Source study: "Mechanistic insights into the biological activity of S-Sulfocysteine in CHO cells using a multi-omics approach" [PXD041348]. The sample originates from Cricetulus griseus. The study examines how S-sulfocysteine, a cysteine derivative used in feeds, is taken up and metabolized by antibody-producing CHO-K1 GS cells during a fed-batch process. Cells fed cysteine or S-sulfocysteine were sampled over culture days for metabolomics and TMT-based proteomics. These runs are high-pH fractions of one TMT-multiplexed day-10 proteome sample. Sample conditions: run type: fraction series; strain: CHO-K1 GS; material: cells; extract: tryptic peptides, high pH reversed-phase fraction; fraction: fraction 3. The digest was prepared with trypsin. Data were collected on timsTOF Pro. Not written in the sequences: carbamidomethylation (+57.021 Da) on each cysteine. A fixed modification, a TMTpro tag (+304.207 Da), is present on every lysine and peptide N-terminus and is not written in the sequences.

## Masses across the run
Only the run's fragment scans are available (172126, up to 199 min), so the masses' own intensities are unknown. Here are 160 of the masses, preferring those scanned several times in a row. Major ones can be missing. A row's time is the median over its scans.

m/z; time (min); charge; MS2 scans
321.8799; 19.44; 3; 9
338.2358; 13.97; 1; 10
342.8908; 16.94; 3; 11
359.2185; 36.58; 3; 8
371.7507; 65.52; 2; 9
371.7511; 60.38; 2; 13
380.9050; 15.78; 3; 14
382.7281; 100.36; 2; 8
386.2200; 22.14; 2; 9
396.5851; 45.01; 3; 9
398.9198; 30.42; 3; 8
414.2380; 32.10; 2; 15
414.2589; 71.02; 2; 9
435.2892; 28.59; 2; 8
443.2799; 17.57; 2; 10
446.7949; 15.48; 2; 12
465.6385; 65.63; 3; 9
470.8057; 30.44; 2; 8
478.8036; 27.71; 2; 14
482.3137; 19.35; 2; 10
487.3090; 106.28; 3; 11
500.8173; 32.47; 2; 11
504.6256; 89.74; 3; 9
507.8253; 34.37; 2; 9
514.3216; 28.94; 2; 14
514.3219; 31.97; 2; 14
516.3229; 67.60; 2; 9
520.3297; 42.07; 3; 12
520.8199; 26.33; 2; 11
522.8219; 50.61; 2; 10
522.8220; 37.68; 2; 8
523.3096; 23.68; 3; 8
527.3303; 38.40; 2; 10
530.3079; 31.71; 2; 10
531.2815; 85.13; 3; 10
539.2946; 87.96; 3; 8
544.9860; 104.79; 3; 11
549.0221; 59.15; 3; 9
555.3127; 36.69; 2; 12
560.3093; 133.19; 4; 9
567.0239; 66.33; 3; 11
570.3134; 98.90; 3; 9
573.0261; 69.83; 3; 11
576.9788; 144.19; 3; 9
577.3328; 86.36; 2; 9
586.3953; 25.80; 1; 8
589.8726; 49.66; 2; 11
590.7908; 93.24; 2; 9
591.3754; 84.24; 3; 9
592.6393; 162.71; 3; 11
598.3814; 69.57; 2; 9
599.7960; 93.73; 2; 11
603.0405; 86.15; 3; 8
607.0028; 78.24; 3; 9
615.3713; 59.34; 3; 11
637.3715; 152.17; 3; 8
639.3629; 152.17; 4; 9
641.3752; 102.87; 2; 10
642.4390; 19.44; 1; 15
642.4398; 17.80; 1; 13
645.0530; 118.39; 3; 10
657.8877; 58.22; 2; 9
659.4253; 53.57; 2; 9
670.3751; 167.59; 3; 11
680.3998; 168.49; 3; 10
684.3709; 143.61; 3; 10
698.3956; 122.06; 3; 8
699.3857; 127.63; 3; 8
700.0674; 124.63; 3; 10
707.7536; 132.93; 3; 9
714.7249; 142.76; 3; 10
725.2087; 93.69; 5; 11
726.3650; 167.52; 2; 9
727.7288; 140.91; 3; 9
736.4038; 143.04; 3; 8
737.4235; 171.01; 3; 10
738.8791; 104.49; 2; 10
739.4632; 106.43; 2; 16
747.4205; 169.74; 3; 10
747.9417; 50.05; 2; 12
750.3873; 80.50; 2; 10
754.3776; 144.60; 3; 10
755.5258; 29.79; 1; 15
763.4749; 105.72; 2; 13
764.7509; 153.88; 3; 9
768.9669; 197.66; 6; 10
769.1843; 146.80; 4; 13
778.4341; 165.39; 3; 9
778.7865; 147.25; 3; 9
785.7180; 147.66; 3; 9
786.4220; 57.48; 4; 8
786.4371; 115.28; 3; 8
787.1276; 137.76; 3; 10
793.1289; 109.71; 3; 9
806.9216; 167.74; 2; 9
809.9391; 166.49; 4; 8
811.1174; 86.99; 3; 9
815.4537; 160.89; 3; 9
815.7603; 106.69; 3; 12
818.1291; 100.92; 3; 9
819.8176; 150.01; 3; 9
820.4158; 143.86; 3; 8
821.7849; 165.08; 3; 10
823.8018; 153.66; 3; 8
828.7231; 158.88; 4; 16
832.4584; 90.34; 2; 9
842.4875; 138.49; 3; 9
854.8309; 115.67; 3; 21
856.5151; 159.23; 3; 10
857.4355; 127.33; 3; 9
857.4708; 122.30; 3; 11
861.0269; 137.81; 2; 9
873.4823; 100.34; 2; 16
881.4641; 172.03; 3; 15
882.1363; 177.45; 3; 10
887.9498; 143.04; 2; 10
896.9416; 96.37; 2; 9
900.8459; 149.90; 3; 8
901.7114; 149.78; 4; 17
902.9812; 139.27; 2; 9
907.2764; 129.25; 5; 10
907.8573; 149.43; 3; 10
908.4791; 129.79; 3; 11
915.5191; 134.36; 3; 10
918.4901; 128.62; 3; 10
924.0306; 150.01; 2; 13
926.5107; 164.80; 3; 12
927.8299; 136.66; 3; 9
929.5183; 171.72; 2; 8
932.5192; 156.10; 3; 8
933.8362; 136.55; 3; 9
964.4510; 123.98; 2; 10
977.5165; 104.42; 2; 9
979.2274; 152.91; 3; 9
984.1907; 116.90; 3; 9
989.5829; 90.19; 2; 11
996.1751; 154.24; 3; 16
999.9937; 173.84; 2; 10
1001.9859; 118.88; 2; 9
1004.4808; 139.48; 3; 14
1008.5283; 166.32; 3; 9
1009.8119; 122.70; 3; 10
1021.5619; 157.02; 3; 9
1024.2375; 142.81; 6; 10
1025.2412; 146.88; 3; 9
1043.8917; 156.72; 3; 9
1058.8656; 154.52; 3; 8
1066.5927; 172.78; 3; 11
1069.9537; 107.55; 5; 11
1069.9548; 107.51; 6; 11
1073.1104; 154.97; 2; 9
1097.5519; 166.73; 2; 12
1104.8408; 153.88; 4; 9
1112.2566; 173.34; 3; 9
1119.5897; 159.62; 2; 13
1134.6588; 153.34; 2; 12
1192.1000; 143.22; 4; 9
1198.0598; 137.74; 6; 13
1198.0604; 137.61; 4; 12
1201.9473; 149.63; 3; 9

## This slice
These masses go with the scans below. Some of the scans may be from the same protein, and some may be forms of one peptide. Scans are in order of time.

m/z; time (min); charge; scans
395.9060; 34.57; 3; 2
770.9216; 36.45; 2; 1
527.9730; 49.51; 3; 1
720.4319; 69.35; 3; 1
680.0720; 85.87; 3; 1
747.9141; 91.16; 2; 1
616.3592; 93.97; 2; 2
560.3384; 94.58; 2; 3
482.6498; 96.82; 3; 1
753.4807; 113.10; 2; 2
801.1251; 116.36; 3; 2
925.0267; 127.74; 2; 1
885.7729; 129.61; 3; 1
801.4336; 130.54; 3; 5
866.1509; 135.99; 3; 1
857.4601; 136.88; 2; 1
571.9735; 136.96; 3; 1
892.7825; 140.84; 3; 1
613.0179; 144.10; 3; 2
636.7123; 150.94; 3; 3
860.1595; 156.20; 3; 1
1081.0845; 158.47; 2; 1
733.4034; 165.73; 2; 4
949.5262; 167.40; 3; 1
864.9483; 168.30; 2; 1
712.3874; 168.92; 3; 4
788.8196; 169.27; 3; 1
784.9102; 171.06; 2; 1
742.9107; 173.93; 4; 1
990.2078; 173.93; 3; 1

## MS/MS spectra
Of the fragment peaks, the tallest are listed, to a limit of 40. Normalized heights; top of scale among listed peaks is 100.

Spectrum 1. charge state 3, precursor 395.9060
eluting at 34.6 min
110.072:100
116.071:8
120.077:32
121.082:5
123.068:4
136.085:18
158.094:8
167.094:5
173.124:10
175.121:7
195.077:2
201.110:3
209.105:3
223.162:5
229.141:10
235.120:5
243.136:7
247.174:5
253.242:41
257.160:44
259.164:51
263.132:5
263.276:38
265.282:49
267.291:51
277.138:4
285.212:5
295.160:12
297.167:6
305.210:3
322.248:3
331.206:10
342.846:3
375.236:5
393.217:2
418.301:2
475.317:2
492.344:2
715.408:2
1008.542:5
Ranking:
1. IGQAHTVR	fairly confident
Protein: Diacylglycerol kinase (Dgke, A0A3L7GL93)
Fragment matches:
110.07 immonium H
158.09 y1-NH3
175.12 y1
257.16 y2-NH3
375.24 y3
418.30 b1
475.32 b2

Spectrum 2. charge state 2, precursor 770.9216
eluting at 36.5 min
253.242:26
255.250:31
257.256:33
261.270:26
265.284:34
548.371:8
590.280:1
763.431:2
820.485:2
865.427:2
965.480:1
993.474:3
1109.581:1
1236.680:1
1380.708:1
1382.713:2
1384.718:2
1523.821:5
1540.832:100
Ranking:
1. QQCGSQPK	fairly confident
Protein: Diacylglycerol kinase (Dgke, A0A3L7GL93)
Fragment matches:
548.37 y2
820.49 y5
865.43 b5
965.48 a6
993.47 b6
1540.83 precursor

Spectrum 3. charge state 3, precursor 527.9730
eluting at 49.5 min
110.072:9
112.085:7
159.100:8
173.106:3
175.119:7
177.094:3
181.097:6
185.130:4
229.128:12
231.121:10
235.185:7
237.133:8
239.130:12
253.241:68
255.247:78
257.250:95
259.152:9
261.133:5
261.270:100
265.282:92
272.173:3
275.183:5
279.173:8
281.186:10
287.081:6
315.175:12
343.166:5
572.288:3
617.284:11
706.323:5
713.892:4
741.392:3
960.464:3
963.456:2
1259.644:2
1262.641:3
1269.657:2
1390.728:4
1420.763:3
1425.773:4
Ranking:
1. IKDCGQPR	fairly confident
Protein: Complement C1r subcomponent (C1r, G3GUR1)
Fragment matches:
175.12 y1
229.13 y4 2+
272.17 y2
617.28 y5

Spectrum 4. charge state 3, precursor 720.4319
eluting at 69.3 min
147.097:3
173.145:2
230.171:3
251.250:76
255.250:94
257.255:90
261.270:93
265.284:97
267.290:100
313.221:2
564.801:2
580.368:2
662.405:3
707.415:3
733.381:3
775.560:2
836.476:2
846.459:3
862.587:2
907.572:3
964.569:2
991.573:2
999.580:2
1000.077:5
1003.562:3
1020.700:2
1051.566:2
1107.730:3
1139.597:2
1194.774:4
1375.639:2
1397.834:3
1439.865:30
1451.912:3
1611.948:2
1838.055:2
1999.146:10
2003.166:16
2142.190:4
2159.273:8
Ranking:
1. KVAISSEQQEK	fairly confident
Protein: Ankyrin 3, epithelial (A0A8C2QGP1)
Fragment matches:
580.37 y2
662.41 b7 2+
836.48 y4
1020.70 b4
1107.73 b5
1139.60 y7
1194.77 b6
2159.27 precursor

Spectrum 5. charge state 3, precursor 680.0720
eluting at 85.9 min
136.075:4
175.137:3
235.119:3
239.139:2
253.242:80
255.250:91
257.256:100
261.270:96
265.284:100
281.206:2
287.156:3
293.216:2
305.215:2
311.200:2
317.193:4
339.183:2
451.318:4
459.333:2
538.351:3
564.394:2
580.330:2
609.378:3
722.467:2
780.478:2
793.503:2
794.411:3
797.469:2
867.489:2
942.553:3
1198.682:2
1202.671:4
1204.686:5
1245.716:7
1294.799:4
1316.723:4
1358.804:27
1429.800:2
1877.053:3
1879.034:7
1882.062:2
Ranking:
1. KTDYEALASK	fairly confident
Protein: Diacylglycerol kinase (Dgke, A0A3L7GL93)
Fragment matches:
136.08 immonium Y
451.32 y1
538.35 y2
609.38 y3
722.47 y4
793.50 y5
1245.72 b5
1316.72 b6
1429.80 b7

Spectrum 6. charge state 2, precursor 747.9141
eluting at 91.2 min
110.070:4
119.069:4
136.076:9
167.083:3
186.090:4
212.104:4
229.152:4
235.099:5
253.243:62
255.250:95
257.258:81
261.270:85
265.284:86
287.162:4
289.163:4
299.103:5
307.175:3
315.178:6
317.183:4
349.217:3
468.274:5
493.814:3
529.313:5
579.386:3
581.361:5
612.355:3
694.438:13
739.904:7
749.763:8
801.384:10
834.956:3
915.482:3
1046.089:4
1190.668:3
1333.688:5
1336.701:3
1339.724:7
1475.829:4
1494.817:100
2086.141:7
Ranking:
1. YLIPNAGDATR	fairly confident
Protein: TBC1 domain family member 23 (Tbc1d23, A0A061I9M9)
Fragment matches:
136.08 immonium Y
468.27 b1
581.36 b2
694.44 b3
801.38 y8
1494.82 precursor

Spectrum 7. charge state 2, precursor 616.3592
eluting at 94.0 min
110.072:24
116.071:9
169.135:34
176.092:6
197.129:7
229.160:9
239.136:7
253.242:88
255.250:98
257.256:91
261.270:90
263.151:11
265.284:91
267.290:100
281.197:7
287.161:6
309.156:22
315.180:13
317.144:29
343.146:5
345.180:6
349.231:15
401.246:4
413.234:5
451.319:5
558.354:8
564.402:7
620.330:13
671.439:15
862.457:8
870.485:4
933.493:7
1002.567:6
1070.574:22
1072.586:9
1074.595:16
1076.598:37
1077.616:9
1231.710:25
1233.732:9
Ranking:
1. GPVLWEAR	fairly confident
Protein: Nurim (Nrm, G3HQQ1)
Fragment matches:
558.35 b3
671.44 b4
870.49 y7
1231.71 precursor

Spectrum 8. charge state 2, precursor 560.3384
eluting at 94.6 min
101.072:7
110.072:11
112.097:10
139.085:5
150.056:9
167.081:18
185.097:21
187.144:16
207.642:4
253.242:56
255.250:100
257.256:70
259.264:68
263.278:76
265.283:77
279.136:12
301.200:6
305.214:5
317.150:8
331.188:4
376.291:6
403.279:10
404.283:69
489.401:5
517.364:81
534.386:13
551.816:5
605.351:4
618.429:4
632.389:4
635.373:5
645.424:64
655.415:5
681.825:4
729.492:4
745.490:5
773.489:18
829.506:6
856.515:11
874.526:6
Ranking:
1. VLQQTLN	fairly confident
Protein: Importin-7 (Ipo7, G3I7Z8)
Fragment matches:
101.07 immonium Q
305.21 cleaved tag
376.29 a1
404.28 b1
517.36 b2
551.82 precursor-NH3 2+
645.42 b3
745.49 a4
773.49 b4
856.52 b5-H2O
874.53 b5

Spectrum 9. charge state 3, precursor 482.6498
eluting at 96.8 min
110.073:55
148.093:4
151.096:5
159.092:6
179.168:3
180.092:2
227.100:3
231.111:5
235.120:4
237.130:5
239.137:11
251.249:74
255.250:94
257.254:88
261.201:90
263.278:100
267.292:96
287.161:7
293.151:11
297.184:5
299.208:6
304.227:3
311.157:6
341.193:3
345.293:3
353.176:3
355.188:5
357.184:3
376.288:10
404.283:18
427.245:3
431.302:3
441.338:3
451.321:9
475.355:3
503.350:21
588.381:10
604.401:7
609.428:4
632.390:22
Ranking:
1. VVEILHK	tentative
Protein: Spermatogenesis-defective protein 39 homolog (Vipas39, G3H639), if the peptide is right
Fragment matches:
110.07 immonium H
376.29 a1
404.28 b1
451.32 y1
475.36 a2
503.35 b2
588.38 y2
604.40 a3
632.39 b3

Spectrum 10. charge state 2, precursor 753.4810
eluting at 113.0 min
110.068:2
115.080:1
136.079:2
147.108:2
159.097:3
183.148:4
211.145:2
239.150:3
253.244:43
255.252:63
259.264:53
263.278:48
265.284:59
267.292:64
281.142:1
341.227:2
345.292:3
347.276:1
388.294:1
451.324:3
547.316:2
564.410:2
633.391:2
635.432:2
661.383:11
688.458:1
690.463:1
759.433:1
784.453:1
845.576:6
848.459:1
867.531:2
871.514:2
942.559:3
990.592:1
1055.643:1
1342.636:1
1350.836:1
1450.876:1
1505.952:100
Ranking:
1. GLGEPLALK	tentative
Protein: Nurim (Nrm, G3HQQ1), if the peptide is right
Fragment matches:
451.32 y1
564.41 y2
633.39 a4
635.43 y3
661.38 b4
845.58 y5
871.51 b6
942.56 b7
1055.64 b8
1505.95 precursor

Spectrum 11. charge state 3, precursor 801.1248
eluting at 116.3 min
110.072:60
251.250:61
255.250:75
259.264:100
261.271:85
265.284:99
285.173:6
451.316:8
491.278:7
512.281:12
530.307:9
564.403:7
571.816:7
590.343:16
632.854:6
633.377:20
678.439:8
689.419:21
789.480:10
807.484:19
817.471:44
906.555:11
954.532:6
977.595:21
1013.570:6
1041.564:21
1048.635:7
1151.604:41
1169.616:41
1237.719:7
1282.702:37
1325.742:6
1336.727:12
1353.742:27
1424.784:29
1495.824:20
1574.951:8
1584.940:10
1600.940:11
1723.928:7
Ranking:
1. DAVVQHSQLAAAVENLK	confident
Protein: Exocyst complex component 3 (Exoc3, A0A9J7FDH7)
Fragment matches:
110.07 immonium H
451.32 y1
491.28 b2
512.28 b7-H2O 2+
564.40 y2
590.34 b3
632.85 b9-H2O 2+
678.44 y3
689.42 b4
789.48 y4-H2O
807.48 y4
817.47 b5
906.56 y5
954.53 b6
977.60 y6
1013.57 a7
1041.56 b7
1048.64 y7
1151.60 b8-H2O
1169.62 b8
1282.70 b9
1325.74 a10
1336.73 b10-NH3
1353.74 b10
1424.78 b11
1495.82 b12
1723.93 b14

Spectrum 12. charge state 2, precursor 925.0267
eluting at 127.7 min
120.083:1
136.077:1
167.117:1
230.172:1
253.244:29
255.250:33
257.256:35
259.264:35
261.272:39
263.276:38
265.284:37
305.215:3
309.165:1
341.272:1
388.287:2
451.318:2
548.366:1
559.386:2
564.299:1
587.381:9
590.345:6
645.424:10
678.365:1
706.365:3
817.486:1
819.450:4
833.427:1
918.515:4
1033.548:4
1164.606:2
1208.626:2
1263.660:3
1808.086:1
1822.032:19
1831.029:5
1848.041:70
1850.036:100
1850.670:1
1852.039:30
Ranking:
1. LSPNTM(ox)VTPHK	tentative
Protein: Josephin-1 (Josd1, G3I2J7), if the peptide is right
Fragment matches:
305.22 cleaved tag
451.32 y1
817.49 b5
1164.61 b8

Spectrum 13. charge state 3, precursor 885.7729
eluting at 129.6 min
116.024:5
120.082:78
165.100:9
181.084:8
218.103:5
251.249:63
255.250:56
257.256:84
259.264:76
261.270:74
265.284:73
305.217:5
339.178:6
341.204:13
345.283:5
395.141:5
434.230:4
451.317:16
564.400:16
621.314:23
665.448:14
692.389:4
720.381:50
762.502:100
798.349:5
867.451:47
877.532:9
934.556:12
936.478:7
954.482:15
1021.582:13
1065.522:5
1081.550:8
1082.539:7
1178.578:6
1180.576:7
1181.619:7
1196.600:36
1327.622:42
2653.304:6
Ranking:
1. SNDVFSQNMFCSGDPTLK	confident
Protein: Complement C1r subcomponent (C1r, G3GUR1)
Fragment matches:
120.08 immonium F
451.32 y1
564.40 y2
621.31 b3
665.45 y3
692.39 a4
720.38 b4
762.50 y4
867.45 b5
877.53 y5
934.56 y6
936.48 b6-H2O
954.48 b6
1021.58 y7
1065.52 b7-NH3
1082.54 b7
1178.58 b8-H2O
1181.62 y8
1327.62 b9

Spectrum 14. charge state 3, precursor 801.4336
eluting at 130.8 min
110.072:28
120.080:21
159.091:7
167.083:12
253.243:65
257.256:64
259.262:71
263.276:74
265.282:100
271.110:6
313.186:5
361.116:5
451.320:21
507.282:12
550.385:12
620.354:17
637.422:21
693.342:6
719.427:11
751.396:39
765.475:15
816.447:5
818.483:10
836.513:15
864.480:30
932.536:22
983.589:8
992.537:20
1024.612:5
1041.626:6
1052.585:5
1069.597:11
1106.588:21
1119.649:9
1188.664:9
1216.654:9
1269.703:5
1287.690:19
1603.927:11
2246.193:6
Ranking:
1. SDLMLQNPSEFAQSVK	confident
Protein: TBC1 domain family member 23 (Tbc1d23, A0A061I9M9)
Fragment matches:
120.08 immonium F
451.32 y1
507.28 b2
550.39 y2
620.35 b3
637.42 y3
751.40 b4
765.48 y4
836.51 y5
864.48 b5
983.59 y6
992.54 b6
1106.59 b7

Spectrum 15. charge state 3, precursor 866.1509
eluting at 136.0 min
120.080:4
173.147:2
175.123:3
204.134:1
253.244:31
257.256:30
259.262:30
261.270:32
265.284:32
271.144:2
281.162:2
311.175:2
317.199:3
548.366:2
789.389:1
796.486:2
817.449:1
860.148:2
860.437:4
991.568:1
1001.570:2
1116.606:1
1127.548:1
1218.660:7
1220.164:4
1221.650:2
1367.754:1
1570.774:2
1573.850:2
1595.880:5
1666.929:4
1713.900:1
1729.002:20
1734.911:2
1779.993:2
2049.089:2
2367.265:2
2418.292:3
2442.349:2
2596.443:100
Ranking:
1. GSVEEEKIDAILNSSQIR	fairly confident
Protein: Spermatogenesis-defective protein 39 homolog (Vipas39, G3H639)
Fragment matches:
817.45 y7
860.15 precursor-H2O 3+
1001.57 y9
1116.61 y10
1367.75 b7
1595.88 b9
1666.93 b10
1779.99 b11
2049.09 y15
2596.44 precursor

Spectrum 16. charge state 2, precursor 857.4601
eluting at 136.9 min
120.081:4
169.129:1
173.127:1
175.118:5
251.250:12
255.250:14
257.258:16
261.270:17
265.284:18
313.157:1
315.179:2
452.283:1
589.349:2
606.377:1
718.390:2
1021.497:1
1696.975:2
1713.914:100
Ranking:
1. FQLTSDEMGLLR	fairly confident
Protein: Conserved oligomeric Golgi complex subunit 6 (Cog6, G3I7P9)
Fragment matches:
120.08 immonium F
175.12 y1
452.28 b1
589.35 y5
718.39 y6
1021.50 y9
1713.91 precursor

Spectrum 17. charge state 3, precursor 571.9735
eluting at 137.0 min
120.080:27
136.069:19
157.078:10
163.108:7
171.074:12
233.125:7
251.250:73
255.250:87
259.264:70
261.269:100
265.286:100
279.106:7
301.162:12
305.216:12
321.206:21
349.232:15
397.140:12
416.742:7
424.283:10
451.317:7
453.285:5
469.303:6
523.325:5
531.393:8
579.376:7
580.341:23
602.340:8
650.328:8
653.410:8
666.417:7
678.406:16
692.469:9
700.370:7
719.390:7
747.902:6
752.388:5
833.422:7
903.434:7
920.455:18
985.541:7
Ranking:
1. FQLTSDEMGLLR	fairly confident
Protein: Conserved oligomeric Golgi complex subunit 6 (Cog6, G3I7P9)
Fragment matches:
120.08 immonium F
305.22 cleaved tag
424.28 a1
580.34 b2
700.37 y6-H2O
833.42 y7
903.43 y8-NH3
920.46 y8

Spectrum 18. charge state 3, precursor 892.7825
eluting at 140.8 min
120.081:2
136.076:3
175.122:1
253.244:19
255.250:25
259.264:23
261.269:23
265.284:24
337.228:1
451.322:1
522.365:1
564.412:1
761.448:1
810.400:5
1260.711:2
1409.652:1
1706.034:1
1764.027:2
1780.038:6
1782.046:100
Ranking:
1. ETSGMPTESQGAYSAFNVLLNR	tentative
Protein: WD repeat and coiled-coil-containing protein (Wdcp, G3GZP3), if the peptide is right
Fragment matches:
120.08 immonium F
136.08 immonium Y
175.12 y1
810.40 b5
1409.65 b11

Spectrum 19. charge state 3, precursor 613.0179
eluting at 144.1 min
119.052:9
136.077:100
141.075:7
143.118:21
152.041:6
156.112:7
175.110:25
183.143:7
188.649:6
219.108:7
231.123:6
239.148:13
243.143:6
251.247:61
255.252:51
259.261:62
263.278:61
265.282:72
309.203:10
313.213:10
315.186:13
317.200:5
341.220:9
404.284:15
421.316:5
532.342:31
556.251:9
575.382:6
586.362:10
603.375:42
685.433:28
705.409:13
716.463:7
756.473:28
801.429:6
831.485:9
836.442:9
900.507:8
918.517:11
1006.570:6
Ranking:
1. VQALDSYAVANLIR	confident
Protein: NADPH-dependent diflavin oxidoreductase 1 (Ndor1, G3IG41)
Fragment matches:
136.08 immonium Y
341.22 int. NLI
404.28 b1
532.34 b2
575.38 a3
586.36 y5
603.38 b3
685.43 y6
716.46 b4
756.47 y7
831.49 b5
900.51 b6-H2O
918.52 b6
1006.57 y9

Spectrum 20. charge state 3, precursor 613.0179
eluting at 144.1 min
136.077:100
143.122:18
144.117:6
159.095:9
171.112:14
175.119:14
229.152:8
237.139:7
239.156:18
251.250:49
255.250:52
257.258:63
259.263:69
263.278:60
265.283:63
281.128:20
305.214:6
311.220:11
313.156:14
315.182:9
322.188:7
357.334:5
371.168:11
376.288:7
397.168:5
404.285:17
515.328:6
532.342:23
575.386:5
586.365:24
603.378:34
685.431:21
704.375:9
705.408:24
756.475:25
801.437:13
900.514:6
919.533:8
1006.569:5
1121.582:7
The same precursor as scan 19 and at about the same time. The peaks in common include that scan's b1, b2, b3, y5, y6, y7 and y9.
Ranking:
1. VQALDSYAVANLIR	confident
Protein: NADPH-dependent diflavin oxidoreductase 1 (Ndor1, G3IG41)
Fragment matches:
136.08 immonium Y
175.12 y1
305.21 cleaved tag
376.29 a1
404.29 b1
515.33 y4
532.34 b2
575.39 a3
586.37 y5
603.38 b3
685.43 y6
756.48 y7
900.51 b6-H2O
919.53 y8
1006.57 y9
1121.58 y10

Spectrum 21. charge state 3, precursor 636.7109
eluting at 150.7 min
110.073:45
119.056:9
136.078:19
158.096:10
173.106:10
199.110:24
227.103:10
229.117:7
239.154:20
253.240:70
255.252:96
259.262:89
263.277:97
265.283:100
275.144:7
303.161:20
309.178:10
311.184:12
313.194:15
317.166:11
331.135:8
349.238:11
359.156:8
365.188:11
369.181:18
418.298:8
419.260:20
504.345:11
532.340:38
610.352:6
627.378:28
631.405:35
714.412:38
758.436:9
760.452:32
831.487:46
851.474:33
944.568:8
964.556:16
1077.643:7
Ranking:
1. NIVEAIIHSPELIR	confident
Protein: Importin-7 (Ipo7, G3I7Z8)
Fragment matches:
110.07 immonium H
419.26 b1
504.35 a2
532.34 b2
610.35 y5-NH3
627.38 y5
631.41 b3
714.41 y6
760.45 b4
831.49 b5
851.47 y7
944.57 b6
964.56 y8
1077.64 y9

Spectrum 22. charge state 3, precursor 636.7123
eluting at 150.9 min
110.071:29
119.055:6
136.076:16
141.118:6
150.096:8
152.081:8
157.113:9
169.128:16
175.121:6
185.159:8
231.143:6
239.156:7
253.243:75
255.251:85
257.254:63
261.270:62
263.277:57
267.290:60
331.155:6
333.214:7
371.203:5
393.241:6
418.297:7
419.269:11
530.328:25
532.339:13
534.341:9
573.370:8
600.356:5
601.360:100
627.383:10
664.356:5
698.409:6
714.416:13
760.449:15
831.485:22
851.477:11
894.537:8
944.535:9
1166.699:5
Same precursor as scan 21 and at about the same time. Recurring here: that scan's b2, b4, b5, y5, y6 and y7.
Ranking:
1. NIVEAIIHSPELIR	confident
Protein: Importin-7 (Ipo7, G3I7Z8)
Fragment matches:
110.07 immonium H
175.12 y1
530.33 y4
532.34 b2
627.38 y5
714.42 y6
760.45 b4
831.49 b5
851.48 y7

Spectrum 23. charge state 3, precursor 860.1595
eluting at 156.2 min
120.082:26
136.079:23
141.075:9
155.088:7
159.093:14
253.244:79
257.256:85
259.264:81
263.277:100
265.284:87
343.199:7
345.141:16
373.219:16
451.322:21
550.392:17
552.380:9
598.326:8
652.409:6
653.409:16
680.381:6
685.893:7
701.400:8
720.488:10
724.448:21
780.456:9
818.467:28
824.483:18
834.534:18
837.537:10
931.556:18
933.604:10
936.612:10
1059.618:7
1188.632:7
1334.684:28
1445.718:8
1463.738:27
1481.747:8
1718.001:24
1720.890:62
Ranking:
1. LNTGQIQESIGEAVNGIVK	fairly confident
Protein: DENN domain-containing protein 5A (H671_3g11221, A0A061I771)
Fragment matches:
451.32 y1
550.39 y2
652.41 y10 2+
720.49 y4
818.47 b5
834.53 y5
931.56 b6
933.60 y6
1059.62 b7
1188.63 b8

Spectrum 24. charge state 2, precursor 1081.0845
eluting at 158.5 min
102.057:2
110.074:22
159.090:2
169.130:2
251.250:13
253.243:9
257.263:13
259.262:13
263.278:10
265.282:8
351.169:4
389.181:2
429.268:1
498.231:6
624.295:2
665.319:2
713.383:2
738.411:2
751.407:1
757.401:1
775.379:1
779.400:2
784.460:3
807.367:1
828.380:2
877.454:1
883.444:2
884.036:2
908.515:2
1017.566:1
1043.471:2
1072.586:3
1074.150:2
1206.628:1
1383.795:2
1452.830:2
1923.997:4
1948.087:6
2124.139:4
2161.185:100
Ranking: unidentified

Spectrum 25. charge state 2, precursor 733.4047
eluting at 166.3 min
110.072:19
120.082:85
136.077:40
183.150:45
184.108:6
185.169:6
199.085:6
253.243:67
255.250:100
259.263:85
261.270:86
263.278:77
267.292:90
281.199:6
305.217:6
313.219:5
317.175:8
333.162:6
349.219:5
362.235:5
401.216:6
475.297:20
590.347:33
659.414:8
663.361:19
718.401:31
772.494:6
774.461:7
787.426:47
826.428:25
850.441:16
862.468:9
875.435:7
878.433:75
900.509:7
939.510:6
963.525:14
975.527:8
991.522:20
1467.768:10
Ranking:
1. GIDQCIPLFV	confident
Protein: Importin-7 (Ipo7, G3I7Z8)
Fragment matches:
120.08 immonium F
362.24 b1
475.30 y4
590.35 b3
718.40 b4
850.44 a5
878.43 b5
963.53 a6
991.52 b6

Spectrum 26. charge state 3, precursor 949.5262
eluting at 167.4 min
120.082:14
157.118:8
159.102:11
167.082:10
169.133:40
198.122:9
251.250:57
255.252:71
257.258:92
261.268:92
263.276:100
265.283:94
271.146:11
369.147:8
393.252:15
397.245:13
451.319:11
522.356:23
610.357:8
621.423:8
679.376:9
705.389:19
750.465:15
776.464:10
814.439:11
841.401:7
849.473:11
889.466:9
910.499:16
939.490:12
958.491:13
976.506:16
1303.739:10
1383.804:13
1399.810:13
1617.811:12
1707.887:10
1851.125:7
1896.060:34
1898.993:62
Ranking:
1. WVDPSSPVLLNDPVLCEVAK	fairly confident
Protein: Aldo-keto reductase family 1 member C21 (I79_000025, G3GR82)
Fragment matches:
451.32 y1
522.36 y2
610.36 y8 2+
621.42 y3
705.39 b3
750.47 y4
889.47 b5
910.50 y5
958.49 b6-H2O
976.51 b6
1707.89 b13-NH3

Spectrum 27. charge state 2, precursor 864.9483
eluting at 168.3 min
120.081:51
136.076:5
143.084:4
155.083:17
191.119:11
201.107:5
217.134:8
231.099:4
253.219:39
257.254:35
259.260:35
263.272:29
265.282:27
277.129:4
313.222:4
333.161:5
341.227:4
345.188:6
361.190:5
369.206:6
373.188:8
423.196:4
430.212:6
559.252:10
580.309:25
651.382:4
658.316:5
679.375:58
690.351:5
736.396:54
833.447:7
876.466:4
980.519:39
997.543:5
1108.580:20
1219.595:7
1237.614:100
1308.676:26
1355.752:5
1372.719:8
Ranking:
1. GSMVGPFQEAAFAL	confident
Protein: Peptidyl-prolyl cis-trans isomerase (Pin4, A0A061HZ94)
Fragment matches:
120.08 immonium F
155.08 int. GP
373.19 int. PFQ
580.31 b3
651.38 a4
679.38 b4
736.40 b5
833.45 b6
980.52 b7
1108.58 b8
1219.60 b9-H2O
1237.61 b9
1308.68 b10

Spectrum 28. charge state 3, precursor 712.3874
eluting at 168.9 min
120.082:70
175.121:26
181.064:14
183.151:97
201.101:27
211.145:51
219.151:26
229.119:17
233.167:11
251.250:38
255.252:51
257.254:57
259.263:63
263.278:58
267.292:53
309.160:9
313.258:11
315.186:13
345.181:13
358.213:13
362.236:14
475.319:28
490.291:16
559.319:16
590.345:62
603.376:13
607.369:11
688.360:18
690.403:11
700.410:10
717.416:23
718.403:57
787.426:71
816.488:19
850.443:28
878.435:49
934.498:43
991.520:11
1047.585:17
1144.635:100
Relative to scan 25, this peptide measures about 669.35 Da heavier. Recurring here: that scan's b1, b3, b4, b5 and b6. Shifted by that mass: that scan's y4 to 1144.64 (y10 here).
Ranking:
1. GIDQCIPLFVEAALER	confident
Protein: Importin-7 (Ipo7, G3I7Z8)
Fragment matches:
120.08 immonium F
175.12 y1
183.15 int. IP-CO
211.15 int. IP
229.12 int. ID
358.21 int. PLF
362.24 b1
475.32 b2
559.32 y5
590.35 b3
688.36 y6
718.40 b4
787.43 y7
850.44 a5
878.44 b5
934.50 y8
991.52 b6
1047.59 y9
1144.64 y10

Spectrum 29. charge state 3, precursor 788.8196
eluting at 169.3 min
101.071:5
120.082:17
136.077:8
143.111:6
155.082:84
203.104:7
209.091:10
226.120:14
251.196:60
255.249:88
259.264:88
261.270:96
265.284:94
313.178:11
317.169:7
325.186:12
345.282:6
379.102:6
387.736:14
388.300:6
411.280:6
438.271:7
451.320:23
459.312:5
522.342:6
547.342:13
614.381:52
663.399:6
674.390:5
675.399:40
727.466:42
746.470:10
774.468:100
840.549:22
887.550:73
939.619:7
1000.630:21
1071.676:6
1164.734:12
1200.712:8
Ranking:
1. IEQVILAEPGAVLLYK	confident
Protein: Conserved oligomeric Golgi complex subunit 6 (Cog6, G3I7P9)
Fragment matches:
101.07 immonium Q
136.08 immonium Y
226.12 int. PGA
325.19 int. PGAV
438.27 int. PGAVL
451.32 y1
547.34 b2
614.38 y2
674.39 y10-NH3 2+
675.40 b3
727.47 y3
746.47 a4
774.47 b4
840.55 y4
887.55 b5
939.62 y5
1000.63 b6
1071.68 b7
1164.73 y8
1200.71 b8

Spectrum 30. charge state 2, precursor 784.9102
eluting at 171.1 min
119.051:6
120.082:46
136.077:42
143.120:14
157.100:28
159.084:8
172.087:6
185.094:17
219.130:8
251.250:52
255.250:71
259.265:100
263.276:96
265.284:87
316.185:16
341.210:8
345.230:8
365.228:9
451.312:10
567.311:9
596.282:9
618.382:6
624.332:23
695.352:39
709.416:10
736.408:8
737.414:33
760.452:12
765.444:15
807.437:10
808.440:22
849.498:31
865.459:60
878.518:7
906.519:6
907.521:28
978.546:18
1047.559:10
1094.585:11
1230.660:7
Ranking:
1. MCVLGLCALID	leaning
Protein: Importin-7 (Ipo7, G3I7Z8), if the peptide is right
Fragment matches:
596.28 b2
695.35 b3
808.44 b4
865.46 b5
978.55 b6

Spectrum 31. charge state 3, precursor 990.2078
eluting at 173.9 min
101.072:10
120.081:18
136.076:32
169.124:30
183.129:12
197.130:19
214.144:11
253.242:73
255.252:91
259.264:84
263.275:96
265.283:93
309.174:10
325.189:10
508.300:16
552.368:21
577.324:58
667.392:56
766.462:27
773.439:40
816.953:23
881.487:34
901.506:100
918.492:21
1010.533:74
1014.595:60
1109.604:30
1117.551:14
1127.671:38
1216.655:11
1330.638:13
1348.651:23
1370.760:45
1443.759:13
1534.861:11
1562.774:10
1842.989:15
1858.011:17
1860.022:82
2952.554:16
Ranking:
1. NSAPVQILQDYVNLVEDVDTK	confident
Protein: Spermatogenesis-defective protein 39 homolog (Vipas39, G3H639)
Fragment matches:
101.07 immonium Q
136.08 immonium Y
197.13 int. PV
325.19 int. PVQ
552.37 y2
577.32 b3
667.39 y3
766.46 y4
773.44 b5
881.49 y5
901.51 b6
1010.53 y6
1014.60 b7
1109.60 y7
1127.67 b8
1370.76 b10
1842.99 b14-NH3
1860.02 b14

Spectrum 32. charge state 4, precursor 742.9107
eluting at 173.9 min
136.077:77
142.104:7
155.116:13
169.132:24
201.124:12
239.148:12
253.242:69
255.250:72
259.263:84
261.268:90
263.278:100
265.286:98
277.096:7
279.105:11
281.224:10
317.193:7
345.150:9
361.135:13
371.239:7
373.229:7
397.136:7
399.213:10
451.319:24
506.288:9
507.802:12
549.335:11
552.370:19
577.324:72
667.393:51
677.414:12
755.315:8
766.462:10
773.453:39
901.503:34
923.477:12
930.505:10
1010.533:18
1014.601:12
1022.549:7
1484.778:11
The same neutral mass as scan 31, at another charge and at about the same time. The peaks in common include scan 31's b3, b5, b6, b7, y2, y3, y4 and y6.
Ranking:
1. NSAPVQILQDYVNLVEDVDTK	confident
Protein: Spermatogenesis-defective protein 39 homolog (Vipas39, G3H639)
Fragment matches:
136.08 immonium Y
451.32 y1
506.29 b2
549.34 a3
552.37 y2
577.32 b3
667.39 y3
766.46 y4
773.45 b5
901.50 b6
1010.53 y6
1014.60 b7

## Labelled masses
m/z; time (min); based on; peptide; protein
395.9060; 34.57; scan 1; IGQAHTVR; Dgke
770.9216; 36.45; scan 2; QQCGSQPK; Dgke
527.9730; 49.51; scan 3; IKDCGQPR; C1r
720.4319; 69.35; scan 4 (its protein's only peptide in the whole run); KVAISSEQQEK; Ankyrin 3, epithelial (A0A8C2QGP1) (rests on one peptide)
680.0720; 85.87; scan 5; KTDYEALASK; Dgke
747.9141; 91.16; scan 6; YLIPNAGDATR; Tbc1d23
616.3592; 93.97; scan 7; GPVLWEAR; Nrm
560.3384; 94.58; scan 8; VLQQTLN; Ipo7
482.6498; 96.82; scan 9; VVEILHK (only a guess); Vipas39, if the peptide is right
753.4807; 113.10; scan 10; GLGEPLALK (only a guess); Nrm, if the peptide is right
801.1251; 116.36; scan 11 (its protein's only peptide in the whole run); DAVVQHSQLAAAVENLK; Exoc3 (rests on one peptide)
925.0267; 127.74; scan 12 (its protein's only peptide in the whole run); LSPNTM(ox)VTPHK (only a guess); Josd1, if the peptide is right (rests on one peptide)
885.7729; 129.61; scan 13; SNDVFSQNMFCSGDPTLK; C1r
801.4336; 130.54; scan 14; SDLMLQNPSEFAQSVK; Tbc1d23
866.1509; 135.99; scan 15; GSVEEEKIDAILNSSQIR; Vipas39
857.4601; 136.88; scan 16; FQLTSDEMGLLR; Cog6
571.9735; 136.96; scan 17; FQLTSDEMGLLR; Cog6
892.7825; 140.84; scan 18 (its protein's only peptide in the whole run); ETSGMPTESQGAYSAFNVLLNR (uncertain); Wdcp, if the peptide is right (rests on one peptide)
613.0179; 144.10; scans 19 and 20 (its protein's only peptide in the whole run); VQALDSYAVANLIR; Ndor1 (rests on one peptide)
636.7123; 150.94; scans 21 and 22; NIVEAIIHSPELIR; Ipo7
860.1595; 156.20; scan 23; LNTGQIQESIGEAVNGIVK; DENN domain-containing protein 5A (A0A061I771)
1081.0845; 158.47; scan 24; unknown; -
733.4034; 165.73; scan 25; GIDQCIPLFV; Ipo7
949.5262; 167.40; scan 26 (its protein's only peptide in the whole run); WVDPSSPVLLNDPVLCEVAK; Aldo-keto reductase family 1 member C21 (G3GR82) (rests on one peptide)
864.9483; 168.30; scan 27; GSMVGPFQEAAFAL; Pin4
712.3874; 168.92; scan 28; GIDQCIPLFVEAALER; Ipo7
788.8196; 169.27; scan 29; IEQVILAEPGAVLLYK; Cog6
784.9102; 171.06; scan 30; MCVLGLCALID (uncertain); Ipo7, if the peptide is right
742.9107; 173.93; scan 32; NSAPVQILQDYVNLVEDVDTK; Vipas39
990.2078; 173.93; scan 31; NSAPVQILQDYVNLVEDVDTK; Vipas39

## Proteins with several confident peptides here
- Scans 1, 2 and 5: 3 peptides of Diacylglycerol kinase (Dgke, A0A3L7GL93). These scans cover residues 141-148, 201-210 and 499-506 of its 565 residues.
- Scans 3 and 13: 2 peptides of Complement C1r subcomponent (C1r, G3GUR1). These scans cover residues 373-380 and 629-646 of its 705 residues.
- Scans 6 and 14: 2 peptides of TBC1 domain family member 23 (Tbc1d23, A0A061I9M9). These scans cover residues 362-377 and 674-684 of its 699 residues.
- Scans 8, 21, 22, 25 and 28: 4 peptides of Importin-7 (Ipo7, G3I7Z8). These scans cover residues 94-107, 321-327 and 753-768 of its 1038 residues. Scan 30 may belong here too.
- Scans 15, 31 and 32: 2 peptides of Spermatogenesis-defective protein 39 homolog (Vipas39, G3H639). These scans cover residues 415-435 and 471-488 of its 491 residues. Scan 9 may belong here too.
- Scans 16, 17 and 29: 2 peptides of Conserved oligomeric Golgi complex subunit 6 (Cog6, G3I7P9). These scans cover residues 160-171 and 361-376 of its 657 residues.